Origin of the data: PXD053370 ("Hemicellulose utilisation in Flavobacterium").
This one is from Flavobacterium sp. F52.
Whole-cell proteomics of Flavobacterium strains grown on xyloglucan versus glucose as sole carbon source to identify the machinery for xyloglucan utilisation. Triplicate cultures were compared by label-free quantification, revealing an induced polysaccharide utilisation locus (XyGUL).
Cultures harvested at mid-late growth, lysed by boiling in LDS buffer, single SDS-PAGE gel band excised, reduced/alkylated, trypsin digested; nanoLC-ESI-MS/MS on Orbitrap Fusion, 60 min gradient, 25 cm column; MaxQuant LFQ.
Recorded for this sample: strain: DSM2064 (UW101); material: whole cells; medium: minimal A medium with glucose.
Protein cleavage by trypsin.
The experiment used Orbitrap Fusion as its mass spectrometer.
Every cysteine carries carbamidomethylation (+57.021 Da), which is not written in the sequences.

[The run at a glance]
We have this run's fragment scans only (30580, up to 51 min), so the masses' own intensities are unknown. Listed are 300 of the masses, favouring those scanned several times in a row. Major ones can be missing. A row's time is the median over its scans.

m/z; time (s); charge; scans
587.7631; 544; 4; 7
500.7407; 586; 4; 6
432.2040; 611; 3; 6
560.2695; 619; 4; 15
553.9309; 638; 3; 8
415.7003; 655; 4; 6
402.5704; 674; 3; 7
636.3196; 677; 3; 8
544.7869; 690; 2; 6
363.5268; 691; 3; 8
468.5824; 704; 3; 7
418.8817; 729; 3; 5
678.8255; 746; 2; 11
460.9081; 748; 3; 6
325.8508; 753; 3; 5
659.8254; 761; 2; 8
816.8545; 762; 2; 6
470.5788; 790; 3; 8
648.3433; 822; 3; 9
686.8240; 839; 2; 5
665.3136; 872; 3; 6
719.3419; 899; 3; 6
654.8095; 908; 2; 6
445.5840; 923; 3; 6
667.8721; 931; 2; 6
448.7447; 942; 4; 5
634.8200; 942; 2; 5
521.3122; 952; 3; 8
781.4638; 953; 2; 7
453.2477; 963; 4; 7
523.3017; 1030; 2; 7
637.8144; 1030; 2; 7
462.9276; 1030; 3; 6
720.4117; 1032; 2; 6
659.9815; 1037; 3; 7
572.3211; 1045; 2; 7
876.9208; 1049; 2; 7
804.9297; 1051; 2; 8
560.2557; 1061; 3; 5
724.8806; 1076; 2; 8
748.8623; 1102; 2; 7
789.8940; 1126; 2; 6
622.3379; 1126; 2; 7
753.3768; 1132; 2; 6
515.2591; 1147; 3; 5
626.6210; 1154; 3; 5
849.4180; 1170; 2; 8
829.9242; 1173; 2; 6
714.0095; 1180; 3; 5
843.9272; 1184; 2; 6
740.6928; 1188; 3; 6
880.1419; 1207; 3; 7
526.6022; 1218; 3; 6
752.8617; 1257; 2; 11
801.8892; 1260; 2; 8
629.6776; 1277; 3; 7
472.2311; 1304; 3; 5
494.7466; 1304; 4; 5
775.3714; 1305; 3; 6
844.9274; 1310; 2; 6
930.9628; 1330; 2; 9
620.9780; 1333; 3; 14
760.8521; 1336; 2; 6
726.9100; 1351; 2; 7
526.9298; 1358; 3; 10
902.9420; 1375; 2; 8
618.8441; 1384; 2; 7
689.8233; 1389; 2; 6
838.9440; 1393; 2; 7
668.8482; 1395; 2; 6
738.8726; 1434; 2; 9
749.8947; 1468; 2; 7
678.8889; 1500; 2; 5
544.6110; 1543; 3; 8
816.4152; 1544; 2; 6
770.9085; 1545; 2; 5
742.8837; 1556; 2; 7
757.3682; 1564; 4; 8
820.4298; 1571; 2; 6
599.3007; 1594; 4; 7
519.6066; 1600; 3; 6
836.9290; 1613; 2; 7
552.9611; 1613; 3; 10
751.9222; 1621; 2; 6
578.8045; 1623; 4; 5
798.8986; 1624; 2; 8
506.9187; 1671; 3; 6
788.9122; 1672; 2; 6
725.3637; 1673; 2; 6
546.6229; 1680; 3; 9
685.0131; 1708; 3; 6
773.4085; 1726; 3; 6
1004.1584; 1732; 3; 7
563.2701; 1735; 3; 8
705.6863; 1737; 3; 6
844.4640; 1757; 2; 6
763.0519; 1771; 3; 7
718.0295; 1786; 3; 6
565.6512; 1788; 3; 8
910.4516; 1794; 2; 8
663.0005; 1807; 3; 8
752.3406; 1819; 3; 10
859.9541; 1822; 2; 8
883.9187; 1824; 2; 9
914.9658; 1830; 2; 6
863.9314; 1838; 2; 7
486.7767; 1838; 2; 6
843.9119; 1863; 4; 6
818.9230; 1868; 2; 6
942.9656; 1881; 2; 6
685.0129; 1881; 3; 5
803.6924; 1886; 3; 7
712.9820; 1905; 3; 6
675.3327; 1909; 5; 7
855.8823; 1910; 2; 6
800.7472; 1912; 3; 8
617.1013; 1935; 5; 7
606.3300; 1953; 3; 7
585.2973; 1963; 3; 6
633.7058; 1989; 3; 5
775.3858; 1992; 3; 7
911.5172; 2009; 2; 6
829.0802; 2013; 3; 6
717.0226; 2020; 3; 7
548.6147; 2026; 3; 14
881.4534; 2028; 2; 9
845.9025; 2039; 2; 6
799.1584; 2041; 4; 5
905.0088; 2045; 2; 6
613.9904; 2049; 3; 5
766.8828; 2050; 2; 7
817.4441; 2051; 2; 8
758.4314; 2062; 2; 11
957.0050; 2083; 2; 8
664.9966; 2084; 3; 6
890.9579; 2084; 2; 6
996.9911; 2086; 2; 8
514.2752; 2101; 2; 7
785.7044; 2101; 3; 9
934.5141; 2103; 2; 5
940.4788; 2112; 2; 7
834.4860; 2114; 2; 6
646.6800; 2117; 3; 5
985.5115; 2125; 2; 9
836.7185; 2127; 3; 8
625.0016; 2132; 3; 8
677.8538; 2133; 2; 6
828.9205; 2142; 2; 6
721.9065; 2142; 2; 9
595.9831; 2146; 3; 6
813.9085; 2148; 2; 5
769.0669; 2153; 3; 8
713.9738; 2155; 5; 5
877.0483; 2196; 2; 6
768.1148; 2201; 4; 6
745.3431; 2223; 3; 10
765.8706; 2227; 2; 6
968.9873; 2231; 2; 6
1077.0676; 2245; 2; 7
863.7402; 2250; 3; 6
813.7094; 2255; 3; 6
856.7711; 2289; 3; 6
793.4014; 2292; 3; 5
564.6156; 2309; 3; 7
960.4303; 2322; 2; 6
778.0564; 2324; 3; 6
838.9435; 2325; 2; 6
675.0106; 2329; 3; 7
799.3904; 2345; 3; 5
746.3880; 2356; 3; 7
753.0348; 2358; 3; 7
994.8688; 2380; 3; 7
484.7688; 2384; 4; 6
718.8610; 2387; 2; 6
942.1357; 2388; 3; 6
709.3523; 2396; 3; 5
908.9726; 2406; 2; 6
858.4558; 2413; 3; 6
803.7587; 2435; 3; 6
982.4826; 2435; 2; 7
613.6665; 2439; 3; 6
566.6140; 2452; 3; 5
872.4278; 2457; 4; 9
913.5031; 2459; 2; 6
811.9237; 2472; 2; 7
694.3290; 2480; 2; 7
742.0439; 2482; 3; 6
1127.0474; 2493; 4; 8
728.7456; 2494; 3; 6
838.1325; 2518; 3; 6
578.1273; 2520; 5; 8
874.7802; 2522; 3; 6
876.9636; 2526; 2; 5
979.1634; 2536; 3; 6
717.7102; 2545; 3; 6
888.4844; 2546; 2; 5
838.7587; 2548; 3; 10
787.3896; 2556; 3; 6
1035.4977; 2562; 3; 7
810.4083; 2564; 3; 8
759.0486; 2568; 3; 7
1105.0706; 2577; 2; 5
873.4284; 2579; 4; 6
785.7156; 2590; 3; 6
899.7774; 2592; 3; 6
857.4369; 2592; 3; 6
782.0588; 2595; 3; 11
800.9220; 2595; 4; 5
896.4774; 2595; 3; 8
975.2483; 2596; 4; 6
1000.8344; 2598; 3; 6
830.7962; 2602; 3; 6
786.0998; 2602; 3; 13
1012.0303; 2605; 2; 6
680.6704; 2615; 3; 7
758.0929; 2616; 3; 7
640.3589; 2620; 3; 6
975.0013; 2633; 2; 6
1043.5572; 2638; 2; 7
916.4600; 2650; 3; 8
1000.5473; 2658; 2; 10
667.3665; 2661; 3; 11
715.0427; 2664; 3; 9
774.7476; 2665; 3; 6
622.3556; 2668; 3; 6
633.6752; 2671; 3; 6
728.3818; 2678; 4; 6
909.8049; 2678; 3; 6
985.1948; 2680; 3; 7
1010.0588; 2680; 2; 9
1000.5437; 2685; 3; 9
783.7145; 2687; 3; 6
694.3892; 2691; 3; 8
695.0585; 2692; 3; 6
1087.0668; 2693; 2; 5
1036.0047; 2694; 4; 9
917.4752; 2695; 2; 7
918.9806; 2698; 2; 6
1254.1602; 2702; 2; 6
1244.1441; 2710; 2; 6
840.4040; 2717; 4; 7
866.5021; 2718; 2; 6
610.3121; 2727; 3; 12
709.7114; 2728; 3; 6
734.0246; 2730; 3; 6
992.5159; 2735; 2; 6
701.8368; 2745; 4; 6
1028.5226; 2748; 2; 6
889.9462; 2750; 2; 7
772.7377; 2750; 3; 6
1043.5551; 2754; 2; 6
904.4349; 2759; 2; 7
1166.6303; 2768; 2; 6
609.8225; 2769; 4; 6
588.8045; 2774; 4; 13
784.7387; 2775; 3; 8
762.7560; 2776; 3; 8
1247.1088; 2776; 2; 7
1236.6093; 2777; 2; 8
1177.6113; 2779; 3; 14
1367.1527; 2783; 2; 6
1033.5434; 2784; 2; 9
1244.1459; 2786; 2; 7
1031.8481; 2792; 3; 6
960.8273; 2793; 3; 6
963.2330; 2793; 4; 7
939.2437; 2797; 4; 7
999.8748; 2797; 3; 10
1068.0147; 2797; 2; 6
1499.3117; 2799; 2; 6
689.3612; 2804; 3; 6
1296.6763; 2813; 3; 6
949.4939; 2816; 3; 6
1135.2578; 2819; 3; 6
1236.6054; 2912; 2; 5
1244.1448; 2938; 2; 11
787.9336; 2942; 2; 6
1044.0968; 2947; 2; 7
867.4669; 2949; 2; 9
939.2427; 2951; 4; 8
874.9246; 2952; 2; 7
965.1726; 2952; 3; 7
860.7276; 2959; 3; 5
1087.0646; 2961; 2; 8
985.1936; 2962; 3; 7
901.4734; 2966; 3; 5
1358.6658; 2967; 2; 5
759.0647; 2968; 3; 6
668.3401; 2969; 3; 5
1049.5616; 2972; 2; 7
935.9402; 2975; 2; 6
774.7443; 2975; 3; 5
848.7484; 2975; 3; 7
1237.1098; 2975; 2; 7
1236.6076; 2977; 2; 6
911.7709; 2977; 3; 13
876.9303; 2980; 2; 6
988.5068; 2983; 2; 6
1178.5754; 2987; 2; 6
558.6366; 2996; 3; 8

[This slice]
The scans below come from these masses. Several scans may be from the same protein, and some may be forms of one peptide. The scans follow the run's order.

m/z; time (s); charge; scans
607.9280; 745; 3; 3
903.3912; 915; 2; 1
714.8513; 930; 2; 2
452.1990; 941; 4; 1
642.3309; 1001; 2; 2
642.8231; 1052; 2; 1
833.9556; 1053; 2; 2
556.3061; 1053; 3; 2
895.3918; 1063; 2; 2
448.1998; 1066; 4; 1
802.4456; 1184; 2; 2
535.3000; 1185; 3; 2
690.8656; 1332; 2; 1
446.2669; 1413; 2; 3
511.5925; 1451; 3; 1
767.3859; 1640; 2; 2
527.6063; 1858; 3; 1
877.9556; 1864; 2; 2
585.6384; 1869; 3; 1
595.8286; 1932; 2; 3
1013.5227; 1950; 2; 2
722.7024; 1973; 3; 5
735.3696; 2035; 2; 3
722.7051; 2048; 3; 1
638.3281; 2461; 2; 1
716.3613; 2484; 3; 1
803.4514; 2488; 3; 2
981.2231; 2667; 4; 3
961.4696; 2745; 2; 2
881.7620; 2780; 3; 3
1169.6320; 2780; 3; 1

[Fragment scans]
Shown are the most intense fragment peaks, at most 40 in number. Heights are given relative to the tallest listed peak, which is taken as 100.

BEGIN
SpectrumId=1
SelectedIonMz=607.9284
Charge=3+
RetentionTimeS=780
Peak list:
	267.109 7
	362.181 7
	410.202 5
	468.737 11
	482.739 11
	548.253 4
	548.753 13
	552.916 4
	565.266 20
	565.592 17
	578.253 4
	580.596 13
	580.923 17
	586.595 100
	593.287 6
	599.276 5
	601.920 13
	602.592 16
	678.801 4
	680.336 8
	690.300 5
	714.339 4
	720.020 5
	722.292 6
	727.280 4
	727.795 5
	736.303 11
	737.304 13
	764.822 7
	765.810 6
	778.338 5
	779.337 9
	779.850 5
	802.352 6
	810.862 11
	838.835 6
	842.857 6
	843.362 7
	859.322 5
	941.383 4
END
Leading candidate: HELKGDHFMM(+15.99)NDGM(+15.99)K (95%)
Fragment assignments: y6 at 727.280; y13^2 at 778.338; y14^2 at 842.857; b2 at 267.109; b6 at 680.336; b8^2 at 482.739; b9^2 at 548.253; b11^2 at 678.801; b12^2 at 736.303; b13^2 at 764.822; y8-CH4SO at 941.383; y14-CH4SO^2 at 810.862; b3-H2O at 362.181; b12-NH3^2 at 727.795; precursor-CH4SO^3 at 586.595; precursor-H2O^3 at 601.920; y14^2 isotope at 843.362

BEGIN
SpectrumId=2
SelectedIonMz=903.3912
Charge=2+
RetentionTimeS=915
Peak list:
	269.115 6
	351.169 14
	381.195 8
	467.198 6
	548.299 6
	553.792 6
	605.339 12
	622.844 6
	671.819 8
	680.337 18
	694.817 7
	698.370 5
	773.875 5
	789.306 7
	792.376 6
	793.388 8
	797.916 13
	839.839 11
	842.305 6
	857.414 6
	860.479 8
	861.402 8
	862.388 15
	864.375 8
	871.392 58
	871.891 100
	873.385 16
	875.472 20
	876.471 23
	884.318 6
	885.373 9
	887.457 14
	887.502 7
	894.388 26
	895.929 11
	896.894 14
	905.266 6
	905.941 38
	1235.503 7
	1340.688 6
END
Leading candidate: HELKGDHFMMNDGM(+15.99)K (50%) / HELKGDHFM(+15.99)MNDGMK (5%)
Fragment assignments, assuming the first: y3 at 351.169; y7 at 842.305; b6 at 680.337; precursor-CH4SO^2 at 871.392; precursor-H2O^2 at 894.388; precursor-CH4SO^2 isotope at 871.891

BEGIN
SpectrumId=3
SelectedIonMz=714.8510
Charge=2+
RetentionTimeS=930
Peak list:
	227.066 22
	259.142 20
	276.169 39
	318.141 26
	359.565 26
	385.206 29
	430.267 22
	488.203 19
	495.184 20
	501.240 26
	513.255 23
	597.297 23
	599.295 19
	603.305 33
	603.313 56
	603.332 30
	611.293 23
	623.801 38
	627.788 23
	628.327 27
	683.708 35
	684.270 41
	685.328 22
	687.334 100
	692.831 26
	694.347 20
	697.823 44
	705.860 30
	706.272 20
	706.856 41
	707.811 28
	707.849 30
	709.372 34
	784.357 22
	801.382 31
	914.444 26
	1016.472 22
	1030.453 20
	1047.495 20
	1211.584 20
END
Leading candidate: GREWVNPQGETR (90%)
Source protein: DUF3127 domain containing protein (NU08_3763, A0A444VU80, Flavobacterium anhuiense)
Fragment assignments: y2 at 276.169; y6 at 687.334; y7 at 801.382; b5 at 628.327; b11^2 at 627.788; y2-NH3 at 259.142; y7-NH3 at 784.357; y10-H2O^2 at 599.295; b5-NH3 at 611.293; precursor-H2O^2 at 705.860

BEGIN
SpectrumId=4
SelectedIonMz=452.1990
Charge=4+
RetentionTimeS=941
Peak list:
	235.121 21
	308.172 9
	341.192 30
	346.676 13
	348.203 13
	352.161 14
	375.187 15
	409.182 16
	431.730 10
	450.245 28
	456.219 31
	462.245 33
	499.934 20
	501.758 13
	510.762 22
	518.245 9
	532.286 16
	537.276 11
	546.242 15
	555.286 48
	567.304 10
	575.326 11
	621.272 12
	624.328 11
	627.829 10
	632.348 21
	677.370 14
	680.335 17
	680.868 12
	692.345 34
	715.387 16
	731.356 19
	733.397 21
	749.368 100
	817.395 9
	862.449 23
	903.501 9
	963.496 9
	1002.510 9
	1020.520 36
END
Leading candidate: HELKGDHFMM(+15.99)NDGMK (25%) / HELKGDHFM(+15.99)MNDGMK (20%) / HELKGDHFMMNDGM(+15.99)K (15%)
Fragment assignments, assuming the first: b6 at 680.335; b7 at 817.395; y5-H2O at 546.242

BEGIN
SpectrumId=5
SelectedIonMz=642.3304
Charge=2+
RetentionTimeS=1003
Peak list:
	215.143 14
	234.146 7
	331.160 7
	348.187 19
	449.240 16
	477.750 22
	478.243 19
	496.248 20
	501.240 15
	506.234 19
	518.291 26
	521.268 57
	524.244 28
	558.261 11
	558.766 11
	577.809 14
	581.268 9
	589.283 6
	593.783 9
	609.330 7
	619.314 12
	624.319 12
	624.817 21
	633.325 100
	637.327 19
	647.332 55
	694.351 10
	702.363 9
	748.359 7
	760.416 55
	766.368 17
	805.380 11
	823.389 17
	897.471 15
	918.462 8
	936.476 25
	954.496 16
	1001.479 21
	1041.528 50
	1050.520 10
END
Leading candidate: EISGHIEGINSK (99%)
Source protein: Glutamine synthetase (glnA, A0AAC9D0M9, Flavobacterium anhuiense)
Fragment assignments: y2 at 234.146; y3 at 348.187; y5 at 518.291; y6 at 647.332; y7 at 760.416; y8 at 897.471; y8^2 at 449.240; y9 at 954.496; y9^2 at 477.750; y10 at 1041.528; y10^2 at 521.268; y11^2 at 577.809; b5 at 524.244; b6 at 637.327; b7 at 766.368; b8 at 823.389; b9 at 936.476; b10 at 1050.520; y3-NH3 at 331.160; b5-H2O at 506.234; b6-H2O at 619.314; b7-H2O at 748.359; b8-H2O at 805.380; b9-H2O at 918.462; a5 at 496.248; a6 at 609.330; precursor-H2O^2 at 633.325

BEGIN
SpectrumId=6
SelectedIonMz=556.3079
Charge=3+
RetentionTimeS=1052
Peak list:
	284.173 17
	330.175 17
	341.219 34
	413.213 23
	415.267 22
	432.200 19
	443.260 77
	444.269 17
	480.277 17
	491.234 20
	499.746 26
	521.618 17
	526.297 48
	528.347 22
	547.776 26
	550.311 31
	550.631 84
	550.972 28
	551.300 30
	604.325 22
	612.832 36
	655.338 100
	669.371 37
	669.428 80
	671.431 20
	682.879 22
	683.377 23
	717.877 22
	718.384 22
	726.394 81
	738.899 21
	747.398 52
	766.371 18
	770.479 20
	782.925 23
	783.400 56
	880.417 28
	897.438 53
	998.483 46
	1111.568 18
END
Leading candidate: SKNIILTNQEIEHK (99%)
Fragment assignments: y2 at 284.173; y3 at 413.213; y4 at 526.297; y5 at 655.338; y6 at 783.400; y7 at 897.438; y8 at 998.483; y8^2 at 499.746; y9 at 1111.568; y10^2 at 612.832; y11^2 at 669.371; y12^2 at 726.394; b3 at 330.175; b4 at 443.260; b6 at 669.428; b7 at 770.479; y6-NH3 at 766.371; y7-NH3 at 880.417; y8-NH3^2 at 491.234; y9-NH3^2 at 547.776; y10-NH3^2 at 604.325; y12-NH3^2 at 717.877; b12-H2O^2 at 683.377; a4 at 415.267; precursor-H2O^3 at 550.311; precursor-NH3^3 at 550.631; internal NII at 341.219; y12-NH3^2 isotope at 718.384

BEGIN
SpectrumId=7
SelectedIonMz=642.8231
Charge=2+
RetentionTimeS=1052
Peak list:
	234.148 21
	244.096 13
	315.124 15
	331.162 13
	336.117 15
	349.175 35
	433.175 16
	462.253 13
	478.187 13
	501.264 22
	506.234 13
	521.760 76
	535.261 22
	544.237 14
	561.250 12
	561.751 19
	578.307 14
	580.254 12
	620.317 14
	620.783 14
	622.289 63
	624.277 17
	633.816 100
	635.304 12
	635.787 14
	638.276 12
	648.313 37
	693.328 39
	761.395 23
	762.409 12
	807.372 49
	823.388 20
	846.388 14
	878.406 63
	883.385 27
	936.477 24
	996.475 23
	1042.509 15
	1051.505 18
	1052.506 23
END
Relative to scan 5, the neutral mass is about 0.99 Da heavier. Shared peaks include scan 5's b8, b9 and y2. Shifted by that mass: that scan's b10 to 1051.505, y3 to 349.175, y6 to 648.313, y7 to 761.395, y10 to 1042.509.
Leading candidate: EISGHIEGIN(+0.98)SK (95%)
Source protein: Glutamine synthetase (glnA, A0AAC9D0M9, Flavobacterium anhuiense)
Fragment assignments: y2 at 234.148; y3 at 349.175; y4 at 462.253; y6 at 648.313; y7 at 761.395; y10 at 1042.509; y10^2 at 521.760; y11^2 at 578.307; b8 at 823.388; b9 at 936.477; b10 at 1051.505; y3-H2O at 331.162; y5-H2O at 501.264; b5-H2O at 506.234; b11-NH3^2 at 561.250; precursor-H2O^2 at 633.816; b10 isotope at 1052.506

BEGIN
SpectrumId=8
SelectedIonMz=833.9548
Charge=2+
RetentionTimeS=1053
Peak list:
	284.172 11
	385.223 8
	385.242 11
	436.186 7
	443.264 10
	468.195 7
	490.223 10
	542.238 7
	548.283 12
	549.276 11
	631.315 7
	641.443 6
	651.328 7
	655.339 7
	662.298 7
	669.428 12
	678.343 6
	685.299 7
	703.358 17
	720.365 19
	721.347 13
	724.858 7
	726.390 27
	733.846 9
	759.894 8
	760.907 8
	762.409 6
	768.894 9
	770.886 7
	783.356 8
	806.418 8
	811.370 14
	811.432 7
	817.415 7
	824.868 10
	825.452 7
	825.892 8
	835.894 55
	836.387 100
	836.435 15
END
The same neutral mass as scan 6, at another charge and at about the same time. The peaks in common include that scan's b4, b6, y2, y5 and y12^2.
Leading candidate: SKNIILTNQEIEHK (90%)
Fragment assignments: y2 at 284.172; y5 at 655.339; y12^2 at 726.390; b4 at 443.264; b6 at 669.428; b13^2 at 760.907; precursor-NH3^2 at 825.452

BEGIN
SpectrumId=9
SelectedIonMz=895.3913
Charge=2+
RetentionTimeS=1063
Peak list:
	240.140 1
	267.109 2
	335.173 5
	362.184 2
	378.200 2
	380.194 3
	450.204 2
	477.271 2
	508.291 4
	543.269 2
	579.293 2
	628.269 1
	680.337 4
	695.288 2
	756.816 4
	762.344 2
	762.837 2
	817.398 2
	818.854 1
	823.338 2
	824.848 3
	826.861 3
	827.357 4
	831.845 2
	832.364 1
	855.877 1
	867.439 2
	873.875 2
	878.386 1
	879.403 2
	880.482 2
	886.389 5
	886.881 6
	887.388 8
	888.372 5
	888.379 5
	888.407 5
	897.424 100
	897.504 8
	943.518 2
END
Relative to scan 1, this peptide measures about 32.00 Da lighter. The peaks in common include that scan's b2 and b6. Shifted by that mass, divided by the ion's charge: that scan's y6 to 695.288, y13^2 to 762.344, y14^2 to 826.861.
Leading candidate: HELKGDHFMMNDGMK (99%)
Fragment assignments: y3 at 335.173; y4 at 450.204; y6 at 695.288; y13^2 at 762.344; y14^2 at 826.861; b2 at 267.109; b3 at 380.194; b4 at 508.291; b6 at 680.337; b7 at 817.398; b13^2 at 756.816; b3-H2O at 362.184; precursor-H2O^2 at 886.389; precursor-NH3^2 at 886.881; y14^2 isotope at 827.357; precursor-NH3^2 isotope at 887.388

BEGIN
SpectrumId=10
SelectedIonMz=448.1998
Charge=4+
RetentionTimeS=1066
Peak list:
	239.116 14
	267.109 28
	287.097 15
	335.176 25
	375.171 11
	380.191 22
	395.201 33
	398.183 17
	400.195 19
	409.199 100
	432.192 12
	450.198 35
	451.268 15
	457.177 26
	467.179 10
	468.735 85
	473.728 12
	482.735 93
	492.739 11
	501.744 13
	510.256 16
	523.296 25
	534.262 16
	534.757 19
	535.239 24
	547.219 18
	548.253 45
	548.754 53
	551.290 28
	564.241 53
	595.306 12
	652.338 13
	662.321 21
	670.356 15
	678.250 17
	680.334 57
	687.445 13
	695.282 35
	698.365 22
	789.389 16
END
Same neutral mass as scan 9, at another charge and at about the same time. The peaks in common include that scan's b2, b3, b6, y3, y4 and y6.
Leading candidate: HELKGDHFMMNDGMK (99%)
Fragment assignments: y3 at 335.176; y4 at 450.198; y5 at 564.241; y6 at 695.282; b2 at 267.109; b3 at 380.191; b6 at 680.334; b7^2 at 409.199; b8^2 at 482.735; b9^2 at 548.253; y4-H2O at 432.192; y5-NH3 at 547.219; y6-NH3 at 678.250; b6-H2O at 662.321; b7-H2O^2 at 400.195; b8-H2O^2 at 473.728; a2 at 239.116; a6 at 652.338; internal NDG at 287.097; b9^2 isotope at 548.754

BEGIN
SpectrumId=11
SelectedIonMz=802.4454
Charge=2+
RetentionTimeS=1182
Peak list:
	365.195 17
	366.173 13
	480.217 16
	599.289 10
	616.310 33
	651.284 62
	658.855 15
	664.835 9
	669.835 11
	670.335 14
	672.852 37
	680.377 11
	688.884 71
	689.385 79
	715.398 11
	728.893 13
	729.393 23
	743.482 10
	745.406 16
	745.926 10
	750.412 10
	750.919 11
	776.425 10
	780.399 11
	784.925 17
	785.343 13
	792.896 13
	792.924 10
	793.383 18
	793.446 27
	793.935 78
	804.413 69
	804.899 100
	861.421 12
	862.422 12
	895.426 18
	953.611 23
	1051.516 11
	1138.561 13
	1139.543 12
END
Leading candidate: NLHDGNPIKNQLIK (99%)
Fragment assignments: y6 at 743.482; y8 at 953.611; y12^2 at 688.884; b3 at 365.195; b4 at 480.217; b6 at 651.284; b8 at 861.421; b11^2 at 616.310; b12^2 at 672.852; b13^2 at 729.393; y12-NH3^2 at 680.377; precursor-H2O^2 at 793.446; precursor-NH3^2 at 793.935; internal LHD at 366.173; y12^2 isotope at 689.385; b8 isotope at 862.422

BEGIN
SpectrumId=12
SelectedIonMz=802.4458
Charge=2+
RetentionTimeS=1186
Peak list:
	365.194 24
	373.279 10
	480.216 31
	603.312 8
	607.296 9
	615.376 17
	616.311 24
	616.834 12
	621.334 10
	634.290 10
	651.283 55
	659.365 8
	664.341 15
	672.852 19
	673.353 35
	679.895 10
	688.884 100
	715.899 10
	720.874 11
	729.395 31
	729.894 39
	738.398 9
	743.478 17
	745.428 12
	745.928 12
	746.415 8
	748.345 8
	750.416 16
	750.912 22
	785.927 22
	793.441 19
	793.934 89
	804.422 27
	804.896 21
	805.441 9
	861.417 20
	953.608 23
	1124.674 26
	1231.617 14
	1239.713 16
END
Same precursor as scan 11 and at about the same time. The peaks in common include scan 11's b6, b8, b11^2, b12^2, b13^2, y6, y8 and y12^2.
Leading candidate: NLHDGNPIKNQLIK (99%)
Fragment assignments: y3 at 373.279; y5 at 615.376; y6 at 743.478; y8 at 953.608; y10 at 1124.674; y11 at 1239.713; y12^2 at 688.884; y13^2 at 745.428; b3 at 365.194; b4 at 480.216; b6 at 651.283; b7 at 748.345; b8 at 861.417; b11 at 1231.617; b11^2 at 616.311; b12^2 at 672.852; b13^2 at 729.395; b11-H2O^2 at 607.296; b12-NH3^2 at 664.341; b13-NH3^2 at 720.874; precursor-H2O^2 at 793.441; precursor-NH3^2 at 793.934; b13^2 isotope at 729.894; y13^2 isotope at 745.928

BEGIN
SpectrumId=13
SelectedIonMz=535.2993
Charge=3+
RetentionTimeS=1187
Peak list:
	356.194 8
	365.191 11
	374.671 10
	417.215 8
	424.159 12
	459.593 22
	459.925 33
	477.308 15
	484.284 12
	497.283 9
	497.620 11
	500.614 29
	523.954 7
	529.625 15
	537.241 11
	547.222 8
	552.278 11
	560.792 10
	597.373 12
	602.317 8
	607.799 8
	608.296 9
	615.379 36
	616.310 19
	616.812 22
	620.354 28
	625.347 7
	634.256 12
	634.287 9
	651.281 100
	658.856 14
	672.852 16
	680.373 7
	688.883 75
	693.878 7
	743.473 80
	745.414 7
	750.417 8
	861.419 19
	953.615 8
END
Same neutral mass as scan 11, at another charge and at about the same time. The peaks in common include that scan's b3, b6, b8, b11^2, b12^2, y6, y8 and y12^2.
Leading candidate: NLHDGNPIKNQLIK (99%)
Fragment assignments: y5 at 615.379; y6 at 743.473; y8 at 953.615; y8^2 at 477.308; y11^2 at 620.354; y12^2 at 688.883; y12^3 at 459.593; y13^3 at 497.283; b3 at 365.191; b5 at 537.241; b6 at 651.281; b7^2 at 374.671; b8 at 861.419; b10^2 at 552.278; b11^2 at 616.310; b12^2 at 672.852; y12-NH3^2 at 680.373; b6-NH3 at 634.256; b11-NH3^2 at 607.799; precursor-NH3^3 at 529.625; internal NQL at 356.194; internal IKNQ at 484.284; y12^3 isotope at 459.925; y13^3 isotope at 497.620; b11-NH3^2 isotope at 608.296; b11^2 isotope at 616.812

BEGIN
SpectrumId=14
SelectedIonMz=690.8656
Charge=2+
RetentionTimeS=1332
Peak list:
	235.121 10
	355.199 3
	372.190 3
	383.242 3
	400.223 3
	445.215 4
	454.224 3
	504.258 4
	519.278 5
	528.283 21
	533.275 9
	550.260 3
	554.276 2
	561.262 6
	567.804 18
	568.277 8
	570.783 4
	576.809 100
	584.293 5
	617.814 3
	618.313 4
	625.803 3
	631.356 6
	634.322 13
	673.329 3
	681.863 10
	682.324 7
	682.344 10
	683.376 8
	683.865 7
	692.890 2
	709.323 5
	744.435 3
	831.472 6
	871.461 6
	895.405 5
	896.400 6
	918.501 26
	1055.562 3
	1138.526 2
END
Leading candidate: LDPHSSIFTHVK (99%)
Source protein: Ferredoxin--NADP reductase (BB050_01499, A0AAC9GIV8, Flavobacterium anhuiense)
Fragment assignments: y3 at 383.242; y5 at 631.356; y6 at 744.435; y7 at 831.472; y8 at 918.501; y9 at 1055.562; y9^2 at 528.283; y10^2 at 576.809; y11^2 at 634.322; b5 at 550.260; b10^2 at 568.277; b11^2 at 617.814; y9-H2O^2 at 519.278; y10-H2O^2 at 567.804; y11-NH3^2 at 625.803; b4-H2O at 445.215; precursor-H2O^2 at 681.863; precursor-NH3^2 at 682.344; b11^2 isotope at 618.313

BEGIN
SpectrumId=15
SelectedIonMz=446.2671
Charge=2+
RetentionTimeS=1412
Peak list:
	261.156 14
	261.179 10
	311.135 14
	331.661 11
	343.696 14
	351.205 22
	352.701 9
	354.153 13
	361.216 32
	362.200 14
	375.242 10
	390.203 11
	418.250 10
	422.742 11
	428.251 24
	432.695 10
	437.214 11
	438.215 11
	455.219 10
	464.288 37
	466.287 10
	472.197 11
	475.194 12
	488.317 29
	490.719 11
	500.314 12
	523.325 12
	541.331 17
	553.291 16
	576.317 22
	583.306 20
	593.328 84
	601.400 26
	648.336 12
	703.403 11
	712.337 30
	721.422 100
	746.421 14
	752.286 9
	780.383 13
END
Leading candidate: GLKEIFGK (95%)
Source protein: Glutamine synthetase (glnA, A0AAC9D0M9, Flavobacterium anhuiense)
Fragment assignments: y3 at 351.205; y4 at 464.288; y5 at 593.328; y6 at 721.422; y6^2 at 361.216; b4 at 428.251; b5 at 541.331; y6-H2O at 703.403; y6-NH3^2 at 352.701; b5-H2O at 523.325; internal EIF at 390.203

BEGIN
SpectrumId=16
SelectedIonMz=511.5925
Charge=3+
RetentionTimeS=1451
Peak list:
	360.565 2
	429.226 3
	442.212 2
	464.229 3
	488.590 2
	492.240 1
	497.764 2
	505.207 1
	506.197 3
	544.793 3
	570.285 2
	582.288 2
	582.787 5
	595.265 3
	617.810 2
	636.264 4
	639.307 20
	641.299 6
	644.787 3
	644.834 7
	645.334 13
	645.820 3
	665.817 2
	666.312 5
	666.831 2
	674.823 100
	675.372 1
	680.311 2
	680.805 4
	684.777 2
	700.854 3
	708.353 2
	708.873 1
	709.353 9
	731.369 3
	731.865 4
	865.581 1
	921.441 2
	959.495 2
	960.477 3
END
Leading candidate: ALANSRPDLMMTGR (99%)
Source protein: Glutamine synthetase (glnA, A0AAC9D0M9, Flavobacterium anhuiense)
Fragment assignments: y4 at 464.229; y5 at 595.265; y6 at 708.353; y10^2 at 582.288; y11^2 at 639.307; y12^2 at 674.823; y13^2 at 731.369; y12-H2O^2 at 665.817; y12-NH3^2 at 666.312; y13^2 isotope at 731.865

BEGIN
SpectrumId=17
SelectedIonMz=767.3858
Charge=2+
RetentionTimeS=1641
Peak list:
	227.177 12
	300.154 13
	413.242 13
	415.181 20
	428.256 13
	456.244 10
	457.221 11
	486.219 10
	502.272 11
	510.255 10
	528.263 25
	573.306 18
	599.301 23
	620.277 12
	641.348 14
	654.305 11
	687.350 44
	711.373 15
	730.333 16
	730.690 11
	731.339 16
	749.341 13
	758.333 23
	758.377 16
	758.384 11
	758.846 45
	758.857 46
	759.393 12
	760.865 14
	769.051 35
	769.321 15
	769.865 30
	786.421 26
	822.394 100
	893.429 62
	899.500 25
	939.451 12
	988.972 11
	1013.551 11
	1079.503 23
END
Leading candidate: IIADDIAPADYQTK (90%)
Source protein: Hydroxymethylglutaryl-CoA synthase (SAMN02927916_4194, A0ABY0M2H1, Flavobacterium anhuiense)
Fragment assignments: y5 at 654.305; y7 at 822.394; y8 at 893.429; b2 at 227.177; b4 at 413.242; b5 at 528.263; b6 at 641.348; b5-H2O at 510.255; precursor-H2O^2 at 758.384; internal IAD at 300.154; internal IADD at 415.181
Likely co-fragmented peptide: EIDYNLVNAQQAR (2+, m/z 767.39): y4 at 502.272; y5 at 573.306; y6 at 687.350; y7 at 786.421; y8 at 899.500

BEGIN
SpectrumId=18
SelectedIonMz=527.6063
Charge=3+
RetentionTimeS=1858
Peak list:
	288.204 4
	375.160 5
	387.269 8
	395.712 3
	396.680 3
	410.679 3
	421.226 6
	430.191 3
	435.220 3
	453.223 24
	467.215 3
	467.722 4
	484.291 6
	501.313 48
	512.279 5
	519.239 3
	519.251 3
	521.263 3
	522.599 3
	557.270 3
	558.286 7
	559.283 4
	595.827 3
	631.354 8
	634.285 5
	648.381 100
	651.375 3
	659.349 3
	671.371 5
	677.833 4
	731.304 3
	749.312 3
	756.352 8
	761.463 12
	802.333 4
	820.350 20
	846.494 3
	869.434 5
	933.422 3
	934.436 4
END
Leading candidate: DM(+15.99)KKDDAIFNVLR (99%)
Source protein: Glutamine synthetase (glnA, A0AAC9D0M9, Flavobacterium anhuiense)
Fragment assignments: y2 at 288.204; y3 at 387.269; y4 at 501.313; y5 at 648.381; y6 at 761.463; y10^2 at 595.827; b4 at 519.251; b5 at 634.285; b6 at 749.312; b6^2 at 375.160; b7 at 820.350; b7^2 at 410.679; b8 at 933.422; b8^2 at 467.215; y4-NH3 at 484.291; y5-NH3 at 631.354; b6-H2O at 731.304; b7-CH4SO at 756.352; b7-H2O at 802.333; b8-CH4SO at 869.434; internal KDDA at 430.191

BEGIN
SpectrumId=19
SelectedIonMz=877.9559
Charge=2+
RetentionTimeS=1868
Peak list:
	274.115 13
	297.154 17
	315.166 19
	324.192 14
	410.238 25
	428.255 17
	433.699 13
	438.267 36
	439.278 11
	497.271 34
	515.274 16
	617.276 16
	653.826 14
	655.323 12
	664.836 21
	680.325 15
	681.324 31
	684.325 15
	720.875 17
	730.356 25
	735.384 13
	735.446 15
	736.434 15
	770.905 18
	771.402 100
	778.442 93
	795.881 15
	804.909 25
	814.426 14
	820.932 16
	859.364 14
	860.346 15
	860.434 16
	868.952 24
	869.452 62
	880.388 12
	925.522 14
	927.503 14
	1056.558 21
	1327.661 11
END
Leading candidate: NVTLSWEFPKDYKK (99%)
Fragment assignments: y3 at 438.267; y6 at 778.442; y7 at 925.522; y10 at 1327.661; y11^2 at 720.875; y12^2 at 771.402; y13^2 at 820.932; b3 at 315.166; b4 at 428.255; b5 at 515.274; b13^2 at 804.909; y10-H2O^2 at 655.323; b3-H2O at 297.154; b4-H2O at 410.238; b5-H2O at 497.271; b6-NH3 at 684.325; precursor-H2O^2 at 868.952; precursor-NH3^2 at 869.452

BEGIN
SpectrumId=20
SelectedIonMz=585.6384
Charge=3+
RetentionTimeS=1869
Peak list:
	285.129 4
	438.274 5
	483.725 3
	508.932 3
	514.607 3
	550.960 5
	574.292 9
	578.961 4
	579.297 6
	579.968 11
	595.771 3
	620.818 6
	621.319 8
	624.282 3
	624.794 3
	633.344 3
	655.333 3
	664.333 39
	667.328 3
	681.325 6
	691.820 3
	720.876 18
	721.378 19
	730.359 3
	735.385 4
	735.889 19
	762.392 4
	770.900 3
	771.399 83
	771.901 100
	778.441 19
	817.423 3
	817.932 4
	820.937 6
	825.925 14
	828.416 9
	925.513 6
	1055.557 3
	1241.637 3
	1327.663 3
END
Same neutral mass as scan 19, at another charge and at about the same time. The peaks in common include that scan's y3, y6, y7, y10, y11^2, y12^2 and y13^2.
Leading candidate: NVTLSWEFPKDYKK (99%)
Fragment assignments: y3 at 438.274; y6 at 778.441; y7 at 925.513; y9^2 at 620.818; y10 at 1327.663; y10^2 at 664.333; y11^2 at 720.876; y12^2 at 771.399; y13^2 at 820.937; y10-H2O^2 at 655.333; y12-H2O^2 at 762.392; precursor-NH3^3 at 579.968; y9^2 isotope at 621.319; y11^2 isotope at 721.378; y12^2 isotope at 771.901

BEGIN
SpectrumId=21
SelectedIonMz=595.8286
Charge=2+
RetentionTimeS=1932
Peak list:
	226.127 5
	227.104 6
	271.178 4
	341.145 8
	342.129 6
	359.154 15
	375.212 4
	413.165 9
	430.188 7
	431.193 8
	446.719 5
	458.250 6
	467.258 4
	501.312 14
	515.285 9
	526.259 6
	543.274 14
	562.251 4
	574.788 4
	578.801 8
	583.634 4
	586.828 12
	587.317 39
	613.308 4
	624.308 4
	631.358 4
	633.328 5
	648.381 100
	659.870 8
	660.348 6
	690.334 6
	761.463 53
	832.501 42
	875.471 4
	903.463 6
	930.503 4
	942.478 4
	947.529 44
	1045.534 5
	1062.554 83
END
Relative to scan 18, the neutral mass is about 390.15 Da lighter. Shared peaks include that scan's y4, y5 and y6. Moved by the same mass: scan 18's b6 to 359.154 (b3 here), b7 to 430.188 (b4 here), b8 to 543.274 (b5 here).
Leading candidate: KDDAIFNVLR (99%)
Source protein: Glutamine synthetase (glnA, A0AAC9D0M9, Flavobacterium anhuiense)
Fragment assignments: y4 at 501.312; y5 at 648.381; y6 at 761.463; y7 at 832.501; y8 at 947.529; y9 at 1062.554; b3 at 359.154; b4 at 430.188; b5 at 543.274; b6 at 690.334; b8 at 903.463; y2-NH3 at 271.178; y5-NH3 at 631.358; y8-NH3 at 930.503; y9-NH3 at 1045.534; b2-NH3 at 227.104; b3-H2O at 341.145; b3-NH3 at 342.129; b4-NH3 at 413.165; precursor-H2O^2 at 586.828; precursor-NH3^2 at 587.317

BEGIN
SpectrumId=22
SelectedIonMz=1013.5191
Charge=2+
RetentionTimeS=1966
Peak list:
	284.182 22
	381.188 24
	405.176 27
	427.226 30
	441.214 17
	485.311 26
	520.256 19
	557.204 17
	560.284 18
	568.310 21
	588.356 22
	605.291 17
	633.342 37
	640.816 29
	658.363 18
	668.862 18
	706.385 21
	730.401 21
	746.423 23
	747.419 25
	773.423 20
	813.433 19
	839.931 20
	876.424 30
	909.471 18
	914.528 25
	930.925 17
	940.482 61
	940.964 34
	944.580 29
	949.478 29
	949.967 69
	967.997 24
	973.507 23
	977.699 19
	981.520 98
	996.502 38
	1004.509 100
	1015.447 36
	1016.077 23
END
Leading candidate: KHDHVIANMAYLLNMQK (99%)
Source protein: Ferredoxin--NADP reductase (BB050_01499, A0AAC9GIV8, Flavobacterium anhuiense)
Fragment assignments: y4 at 520.256; y5 at 633.342; y6 at 746.423; y16^2 at 949.478; b3 at 381.188; b6 at 730.401; b11^2 at 640.816; b16^2 at 940.482; y16-NH3^2 at 940.964; precursor-H2O^2 at 1004.509

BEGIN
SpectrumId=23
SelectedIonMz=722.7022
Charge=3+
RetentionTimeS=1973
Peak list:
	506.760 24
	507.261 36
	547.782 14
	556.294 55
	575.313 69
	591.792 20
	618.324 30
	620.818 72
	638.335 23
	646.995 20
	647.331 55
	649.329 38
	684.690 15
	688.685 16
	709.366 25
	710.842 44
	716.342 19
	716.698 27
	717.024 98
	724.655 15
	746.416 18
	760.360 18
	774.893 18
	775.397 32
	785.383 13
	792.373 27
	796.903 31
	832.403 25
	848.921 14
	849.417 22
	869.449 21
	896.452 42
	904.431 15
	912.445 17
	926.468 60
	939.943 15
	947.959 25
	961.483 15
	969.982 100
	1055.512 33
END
Leading candidate: NIFKDKHEVEGFFGTELR (99%)
Fragment assignments: y5 at 575.313; y7 at 869.449; y8 at 926.468; y9 at 1055.512; y12^2 at 710.842; y13^2 at 774.893; y14^2 at 832.403; y15^2 at 896.452; y16^2 at 969.982; y16^3 at 646.995; y17^3 at 684.690; b5 at 618.324; b6 at 746.416; b8^2 at 506.760; b9^2 at 556.294; b10^2 at 620.818; b11^2 at 649.329; b16^2 at 939.943; y16-NH3^2 at 961.483; b9-NH3^2 at 547.782; precursor-H2O^3 at 716.698; precursor-NH3^3 at 717.024; y13^2 isotope at 775.397

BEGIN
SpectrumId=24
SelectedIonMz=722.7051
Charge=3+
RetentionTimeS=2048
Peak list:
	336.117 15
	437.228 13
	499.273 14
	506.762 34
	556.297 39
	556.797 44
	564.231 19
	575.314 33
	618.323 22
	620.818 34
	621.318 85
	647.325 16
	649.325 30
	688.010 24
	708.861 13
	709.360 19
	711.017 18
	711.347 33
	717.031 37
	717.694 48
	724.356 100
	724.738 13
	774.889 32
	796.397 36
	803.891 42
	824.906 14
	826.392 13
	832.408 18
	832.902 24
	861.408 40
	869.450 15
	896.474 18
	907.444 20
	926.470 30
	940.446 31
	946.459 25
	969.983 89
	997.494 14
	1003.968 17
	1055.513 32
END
Same precursor as scan 23. Recurring here: that scan's b11^2, y5, y7, y8, y9, y13^2, y14^2 and y16^2.
Leading candidate: NIFKDKHEVEGFFGTELR (99%)
Fragment assignments: y5 at 575.314; y7 at 869.450; y8 at 926.470; y9 at 1055.513; y13^2 at 774.889; y14^2 at 832.408; y16^2 at 969.983; b5 at 618.323; b8^2 at 506.762; b9^2 at 556.297; b10^2 at 620.818; b11^2 at 649.325; b13^2 at 796.397; b14^2 at 824.906; precursor-NH3^3 at 717.031; b9^2 isotope at 556.797; y14^2 isotope at 832.902

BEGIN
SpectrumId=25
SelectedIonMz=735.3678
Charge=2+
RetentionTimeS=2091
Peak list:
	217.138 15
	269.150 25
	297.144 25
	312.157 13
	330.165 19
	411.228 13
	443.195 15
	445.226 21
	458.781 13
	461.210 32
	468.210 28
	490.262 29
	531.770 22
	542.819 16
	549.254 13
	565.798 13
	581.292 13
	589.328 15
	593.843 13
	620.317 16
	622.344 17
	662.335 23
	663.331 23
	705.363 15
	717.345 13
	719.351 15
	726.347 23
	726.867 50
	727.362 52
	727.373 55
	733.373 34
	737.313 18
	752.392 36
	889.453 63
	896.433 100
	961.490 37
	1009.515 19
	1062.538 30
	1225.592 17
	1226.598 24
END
Leading candidate: MLSEIYALDSAEK (90%)
Source protein: a variant or close relative of Hydroxymethylglutaryl-CoA synthase (SAMN02927916_4194, A0ABY0M2H1, Flavobacterium anhuiense)
Fragment assignments: y5 at 549.254; y6 at 662.335; y7 at 733.373; y8 at 896.433; y9 at 1009.515; y11 at 1225.592; b4 at 461.210; y3-NH3 at 330.165; b4-H2O at 443.195; b6-H2O at 719.351; a2 at 217.138; precursor-H2O^2 at 726.347; y11 isotope at 1226.598

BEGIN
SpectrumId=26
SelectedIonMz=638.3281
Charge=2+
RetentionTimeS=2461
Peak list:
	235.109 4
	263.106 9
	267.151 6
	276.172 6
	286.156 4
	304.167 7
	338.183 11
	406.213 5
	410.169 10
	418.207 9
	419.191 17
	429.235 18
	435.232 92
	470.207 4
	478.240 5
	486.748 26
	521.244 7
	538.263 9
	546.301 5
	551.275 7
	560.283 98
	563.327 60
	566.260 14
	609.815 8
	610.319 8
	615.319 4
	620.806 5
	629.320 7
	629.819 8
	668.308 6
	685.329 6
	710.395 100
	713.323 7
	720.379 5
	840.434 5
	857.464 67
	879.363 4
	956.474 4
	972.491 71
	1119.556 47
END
Leading candidate: GVFDFFKPYR (99%)
Source protein: Hydroxymethylglutaryl-CoA synthase (SAMN02927916_4194, A0ABY0M2H1, Flavobacterium anhuiense)
Fragment assignments: y2 at 338.183; y3 at 435.232; y4 at 563.327; y5 at 710.395; y6 at 857.464; y6^2 at 429.235; y7 at 972.491; y7^2 at 486.748; y8 at 1119.556; y8^2 at 560.283; y9^2 at 609.815; b3 at 304.167; b4 at 419.191; b5 at 566.260; b6 at 713.323; b9^2 at 551.275; y3-NH3 at 418.207; y4-NH3 at 546.301; y6-NH3 at 840.434; y7-NH3^2 at 478.240; b3-H2O at 286.156; a3 at 276.172; a5 at 538.263; a6 at 685.329; precursor-H2O^2 at 629.320; precursor-NH3^2 at 629.819; internal FDF at 410.169; y9^2 isotope at 610.319

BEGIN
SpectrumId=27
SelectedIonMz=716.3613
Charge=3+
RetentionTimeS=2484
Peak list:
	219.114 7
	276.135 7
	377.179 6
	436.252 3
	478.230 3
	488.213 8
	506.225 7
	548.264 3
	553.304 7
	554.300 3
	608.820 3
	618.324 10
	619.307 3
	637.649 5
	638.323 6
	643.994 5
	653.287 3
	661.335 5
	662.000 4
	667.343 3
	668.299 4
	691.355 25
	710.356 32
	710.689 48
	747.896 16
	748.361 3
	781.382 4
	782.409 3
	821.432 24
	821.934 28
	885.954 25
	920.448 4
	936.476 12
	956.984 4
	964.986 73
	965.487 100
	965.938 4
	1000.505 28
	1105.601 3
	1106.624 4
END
Leading candidate: FAGTEFLFEPVKLENYSR (99%)
Source protein: Ferredoxin--NADP reductase (BB050_01499, A0AAC9GIV8, Flavobacterium anhuiense)
Fragment assignments: y5 at 668.299; y6 at 781.382; y9 at 1105.601; y9^2 at 553.304; y11^2 at 691.355; y12^2 at 747.896; y13^2 at 821.432; y14^2 at 885.954; y15^2 at 936.476; y16^2 at 964.986; y17^2 at 1000.505; y17^3 at 667.343; b2 at 219.114; b3 at 276.135; b4 at 377.179; b5 at 506.225; b6 at 653.287; y10-H2O^2 at 608.820; b5-H2O at 488.213; b7-H2O at 748.361; a5 at 478.230; precursor-H2O^3 at 710.356; precursor-NH3^3 at 710.689; y13^2 isotope at 821.934; y16^2 isotope at 965.487

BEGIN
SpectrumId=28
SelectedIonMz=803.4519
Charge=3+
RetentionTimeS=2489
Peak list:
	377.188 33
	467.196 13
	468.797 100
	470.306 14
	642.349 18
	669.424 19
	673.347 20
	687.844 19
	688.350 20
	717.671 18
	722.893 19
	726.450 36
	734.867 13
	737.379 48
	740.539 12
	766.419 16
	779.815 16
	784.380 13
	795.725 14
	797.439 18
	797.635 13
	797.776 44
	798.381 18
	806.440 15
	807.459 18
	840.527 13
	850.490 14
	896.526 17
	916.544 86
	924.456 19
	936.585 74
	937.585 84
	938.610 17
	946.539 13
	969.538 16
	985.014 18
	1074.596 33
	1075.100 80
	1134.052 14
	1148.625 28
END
Leading candidate: IFDNSPSEIKLEVPIGPIAIQK (60%)
Fragment assignments: y6 at 669.424; y7 at 726.450; y9 at 936.585; y9^2 at 468.797; y17^2 at 916.544; y20^2 at 1074.596; precursor-NH3^3 at 797.776; y9 isotope at 937.585; y20^2 isotope at 1075.100

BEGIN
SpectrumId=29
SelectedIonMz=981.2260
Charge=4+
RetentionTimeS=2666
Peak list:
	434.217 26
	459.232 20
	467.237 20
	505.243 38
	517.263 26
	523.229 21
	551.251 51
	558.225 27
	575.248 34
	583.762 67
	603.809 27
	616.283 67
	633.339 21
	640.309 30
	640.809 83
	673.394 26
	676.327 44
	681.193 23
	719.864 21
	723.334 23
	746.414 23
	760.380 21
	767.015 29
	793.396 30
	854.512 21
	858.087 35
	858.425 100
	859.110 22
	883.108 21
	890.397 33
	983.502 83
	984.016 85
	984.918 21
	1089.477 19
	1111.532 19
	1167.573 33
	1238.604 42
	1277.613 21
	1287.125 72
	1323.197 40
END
Leading candidate: HNEVAPNQFELAPIFEETNLAVDHNSLLMDVMQR (60%)
Source protein: Glutamine synthetase (glnA, A0AAC9D0M9, Flavobacterium anhuiense), if the peptide is right
Fragment assignments: y3 at 434.217; y10^2 at 603.809; y22^3 at 858.087; b5 at 551.251; b8 at 890.397; b10^2 at 583.762; b11^2 at 640.309; y22-H2O^2 at 1277.613; b10-NH3^2 at 575.248; y22^3 isotope at 858.425

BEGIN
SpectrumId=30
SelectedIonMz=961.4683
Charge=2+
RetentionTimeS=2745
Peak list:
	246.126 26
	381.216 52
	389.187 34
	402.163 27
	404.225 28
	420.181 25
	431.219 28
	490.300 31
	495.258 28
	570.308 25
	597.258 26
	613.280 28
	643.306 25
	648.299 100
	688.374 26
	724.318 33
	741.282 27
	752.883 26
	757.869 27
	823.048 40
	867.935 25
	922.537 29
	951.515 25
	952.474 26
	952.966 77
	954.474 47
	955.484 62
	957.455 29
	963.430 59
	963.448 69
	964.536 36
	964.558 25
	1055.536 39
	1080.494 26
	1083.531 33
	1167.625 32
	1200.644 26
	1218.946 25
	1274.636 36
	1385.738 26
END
Leading candidate: FGTNEVGEFVSNFIFSK (90%)
Source protein: 3-isopropylmalate dehydrogenase (leuB, A0ABY0LNG3, Flavobacterium anhuiense)
Fragment assignments: y3 at 381.216; y11 at 1274.636; b4 at 420.181; b6 at 648.299; b10 at 1080.494; b9-H2O at 963.430; precursor-H2O^2 at 952.474; precursor-NH3^2 at 952.966; internal GTNE at 402.163; internal FIFS at 495.258

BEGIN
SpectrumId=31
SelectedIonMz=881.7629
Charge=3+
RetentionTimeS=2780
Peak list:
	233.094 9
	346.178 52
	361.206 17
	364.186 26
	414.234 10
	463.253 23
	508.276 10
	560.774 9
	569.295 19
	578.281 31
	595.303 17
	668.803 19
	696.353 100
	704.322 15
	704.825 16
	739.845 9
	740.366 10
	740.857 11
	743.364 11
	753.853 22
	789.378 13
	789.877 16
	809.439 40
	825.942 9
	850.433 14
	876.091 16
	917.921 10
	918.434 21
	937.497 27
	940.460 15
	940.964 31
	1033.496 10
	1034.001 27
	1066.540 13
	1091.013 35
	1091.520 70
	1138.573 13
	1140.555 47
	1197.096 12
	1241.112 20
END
Leading candidate: YSIVDWDDVKDAVAEQITSFVDK (95%)
Fragment assignments: y3 at 361.206; y4 at 508.276; y5 at 595.303; y6 at 696.353; y7 at 809.439; y8 at 937.497; y9 at 1066.540; y10^2 at 569.295; y17^2 at 940.460; y18^2 at 1033.496; y19^2 at 1091.013; y20^2 at 1140.555; y21^2 at 1197.096; b3 at 364.186; b4 at 463.253; b5 at 578.281; b11^2 at 668.803; b12^2 at 704.322; b13^2 at 753.853; b14^2 at 789.378; b16^2 at 917.921; y10-NH3^2 at 560.774; b2-H2O at 233.094; b3-H2O at 346.178; precursor-NH3^3 at 876.091; internal VKDA at 414.234; b12^2 isotope at 704.825; b14^2 isotope at 789.877; y17^2 isotope at 940.964; y19^2 isotope at 1091.520

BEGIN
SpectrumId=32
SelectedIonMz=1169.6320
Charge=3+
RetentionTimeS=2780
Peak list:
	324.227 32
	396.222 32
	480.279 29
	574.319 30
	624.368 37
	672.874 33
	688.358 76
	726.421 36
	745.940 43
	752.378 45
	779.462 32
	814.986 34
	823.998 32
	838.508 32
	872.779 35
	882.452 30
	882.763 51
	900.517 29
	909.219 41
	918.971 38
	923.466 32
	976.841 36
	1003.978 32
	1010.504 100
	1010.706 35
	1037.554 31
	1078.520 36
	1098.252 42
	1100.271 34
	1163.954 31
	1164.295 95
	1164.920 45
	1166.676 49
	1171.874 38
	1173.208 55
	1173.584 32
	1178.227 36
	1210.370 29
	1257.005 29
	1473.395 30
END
Leading candidate: TLPSNVLINTIPLISSLNNPTM(+15.99)QEIVNELNAK (60%)
Fragment assignments: y5 at 574.319; y6 at 688.358; y8 at 900.517; y30^3 at 1098.252; b8 at 838.508; b11 at 1166.676; precursor-NH3^3 at 1163.954; precursor-NH3^3 isotope at 1164.295

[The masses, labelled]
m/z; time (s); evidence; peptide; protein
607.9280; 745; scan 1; HELKGDHFMM(+15.99)NDGM(+15.99)K; -
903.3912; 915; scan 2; HELKGDHFMMNDGM(+15.99)K (uncertain); -
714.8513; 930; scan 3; GREWVNPQGETR; DUF3127 domain containing protein (A0A444VU80)
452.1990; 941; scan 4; HELKGDHFMM(+15.99)NDGMK (only a guess); -
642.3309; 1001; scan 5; EISGHIEGINSK; glnA
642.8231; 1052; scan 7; EISGHIEGIN(+0.98)SK; glnA
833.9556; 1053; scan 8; SKNIILTNQEIEHK; -
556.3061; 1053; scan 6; SKNIILTNQEIEHK; -
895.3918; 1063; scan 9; HELKGDHFMMNDGMK; -
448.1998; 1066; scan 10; HELKGDHFMMNDGMK; -
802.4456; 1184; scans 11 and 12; NLHDGNPIKNQLIK; -
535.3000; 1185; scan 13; NLHDGNPIKNQLIK; -
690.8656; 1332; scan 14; LDPHSSIFTHVK; Ferredoxin--NADP reductase (A0AAC9GIV8)
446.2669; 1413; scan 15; GLKEIFGK; glnA
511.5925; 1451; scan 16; ALANSRPDLMMTGR; glnA
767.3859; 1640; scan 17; IIADDIAPADYQTK; Hydroxymethylglutaryl-CoA synthase (A0ABY0M2H1)
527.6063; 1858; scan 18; DM(+15.99)KKDDAIFNVLR; glnA
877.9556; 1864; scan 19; NVTLSWEFPKDYKK; -
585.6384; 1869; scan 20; NVTLSWEFPKDYKK; -
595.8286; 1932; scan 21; KDDAIFNVLR; glnA
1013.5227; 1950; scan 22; KHDHVIANMAYLLNMQK; Ferredoxin--NADP reductase (A0AAC9GIV8)
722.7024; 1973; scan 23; NIFKDKHEVEGFFGTELR; -
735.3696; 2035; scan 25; MLSEIYALDSAEK; a variant or close relative of Hydroxymethylglutaryl-CoA synthase (A0ABY0M2H1)
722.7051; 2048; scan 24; NIFKDKHEVEGFFGTELR; -
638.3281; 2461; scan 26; GVFDFFKPYR; Hydroxymethylglutaryl-CoA synthase (A0ABY0M2H1)
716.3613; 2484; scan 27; FAGTEFLFEPVKLENYSR; Ferredoxin--NADP reductase (A0AAC9GIV8)
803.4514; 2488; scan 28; IFDNSPSEIKLEVPIGPIAIQK (uncertain); -
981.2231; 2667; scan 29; HNEVAPNQFELAPIFEETNLAVDHNSLLMDVMQR (uncertain); glnA, if the peptide is right
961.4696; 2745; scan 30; FGTNEVGEFVSNFIFSK; leuB
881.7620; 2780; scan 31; YSIVDWDDVKDAVAEQITSFVDK; -
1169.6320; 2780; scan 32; TLPSNVLINTIPLISSLNNPTM(+15.99)QEIVNELNAK (uncertain); -

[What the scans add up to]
- Scans 5, 7, 15, 16, 18 and 21: 5 peptides of Glutamine synthetase (glnA, A0AAC9D0M9, Flavobacterium anhuiense). These scans cover residues 224-237, 512-524, 633-640 and 655-666 of its 729 residues. Scan 29 may belong here too.
- Scans 14, 22 and 27: 3 peptides of Ferredoxin--NADP reductase (BB050_01499, A0AAC9GIV8, Flavobacterium anhuiense). These scans cover residues 180-191, 263-280 and 395-411 of its 416 residues.
- Scans 17, 25 and 26: 3 peptides of Hydroxymethylglutaryl-CoA synthase (SAMN02927916_4194, A0ABY0M2H1, Flavobacterium anhuiense) or of its close relatives.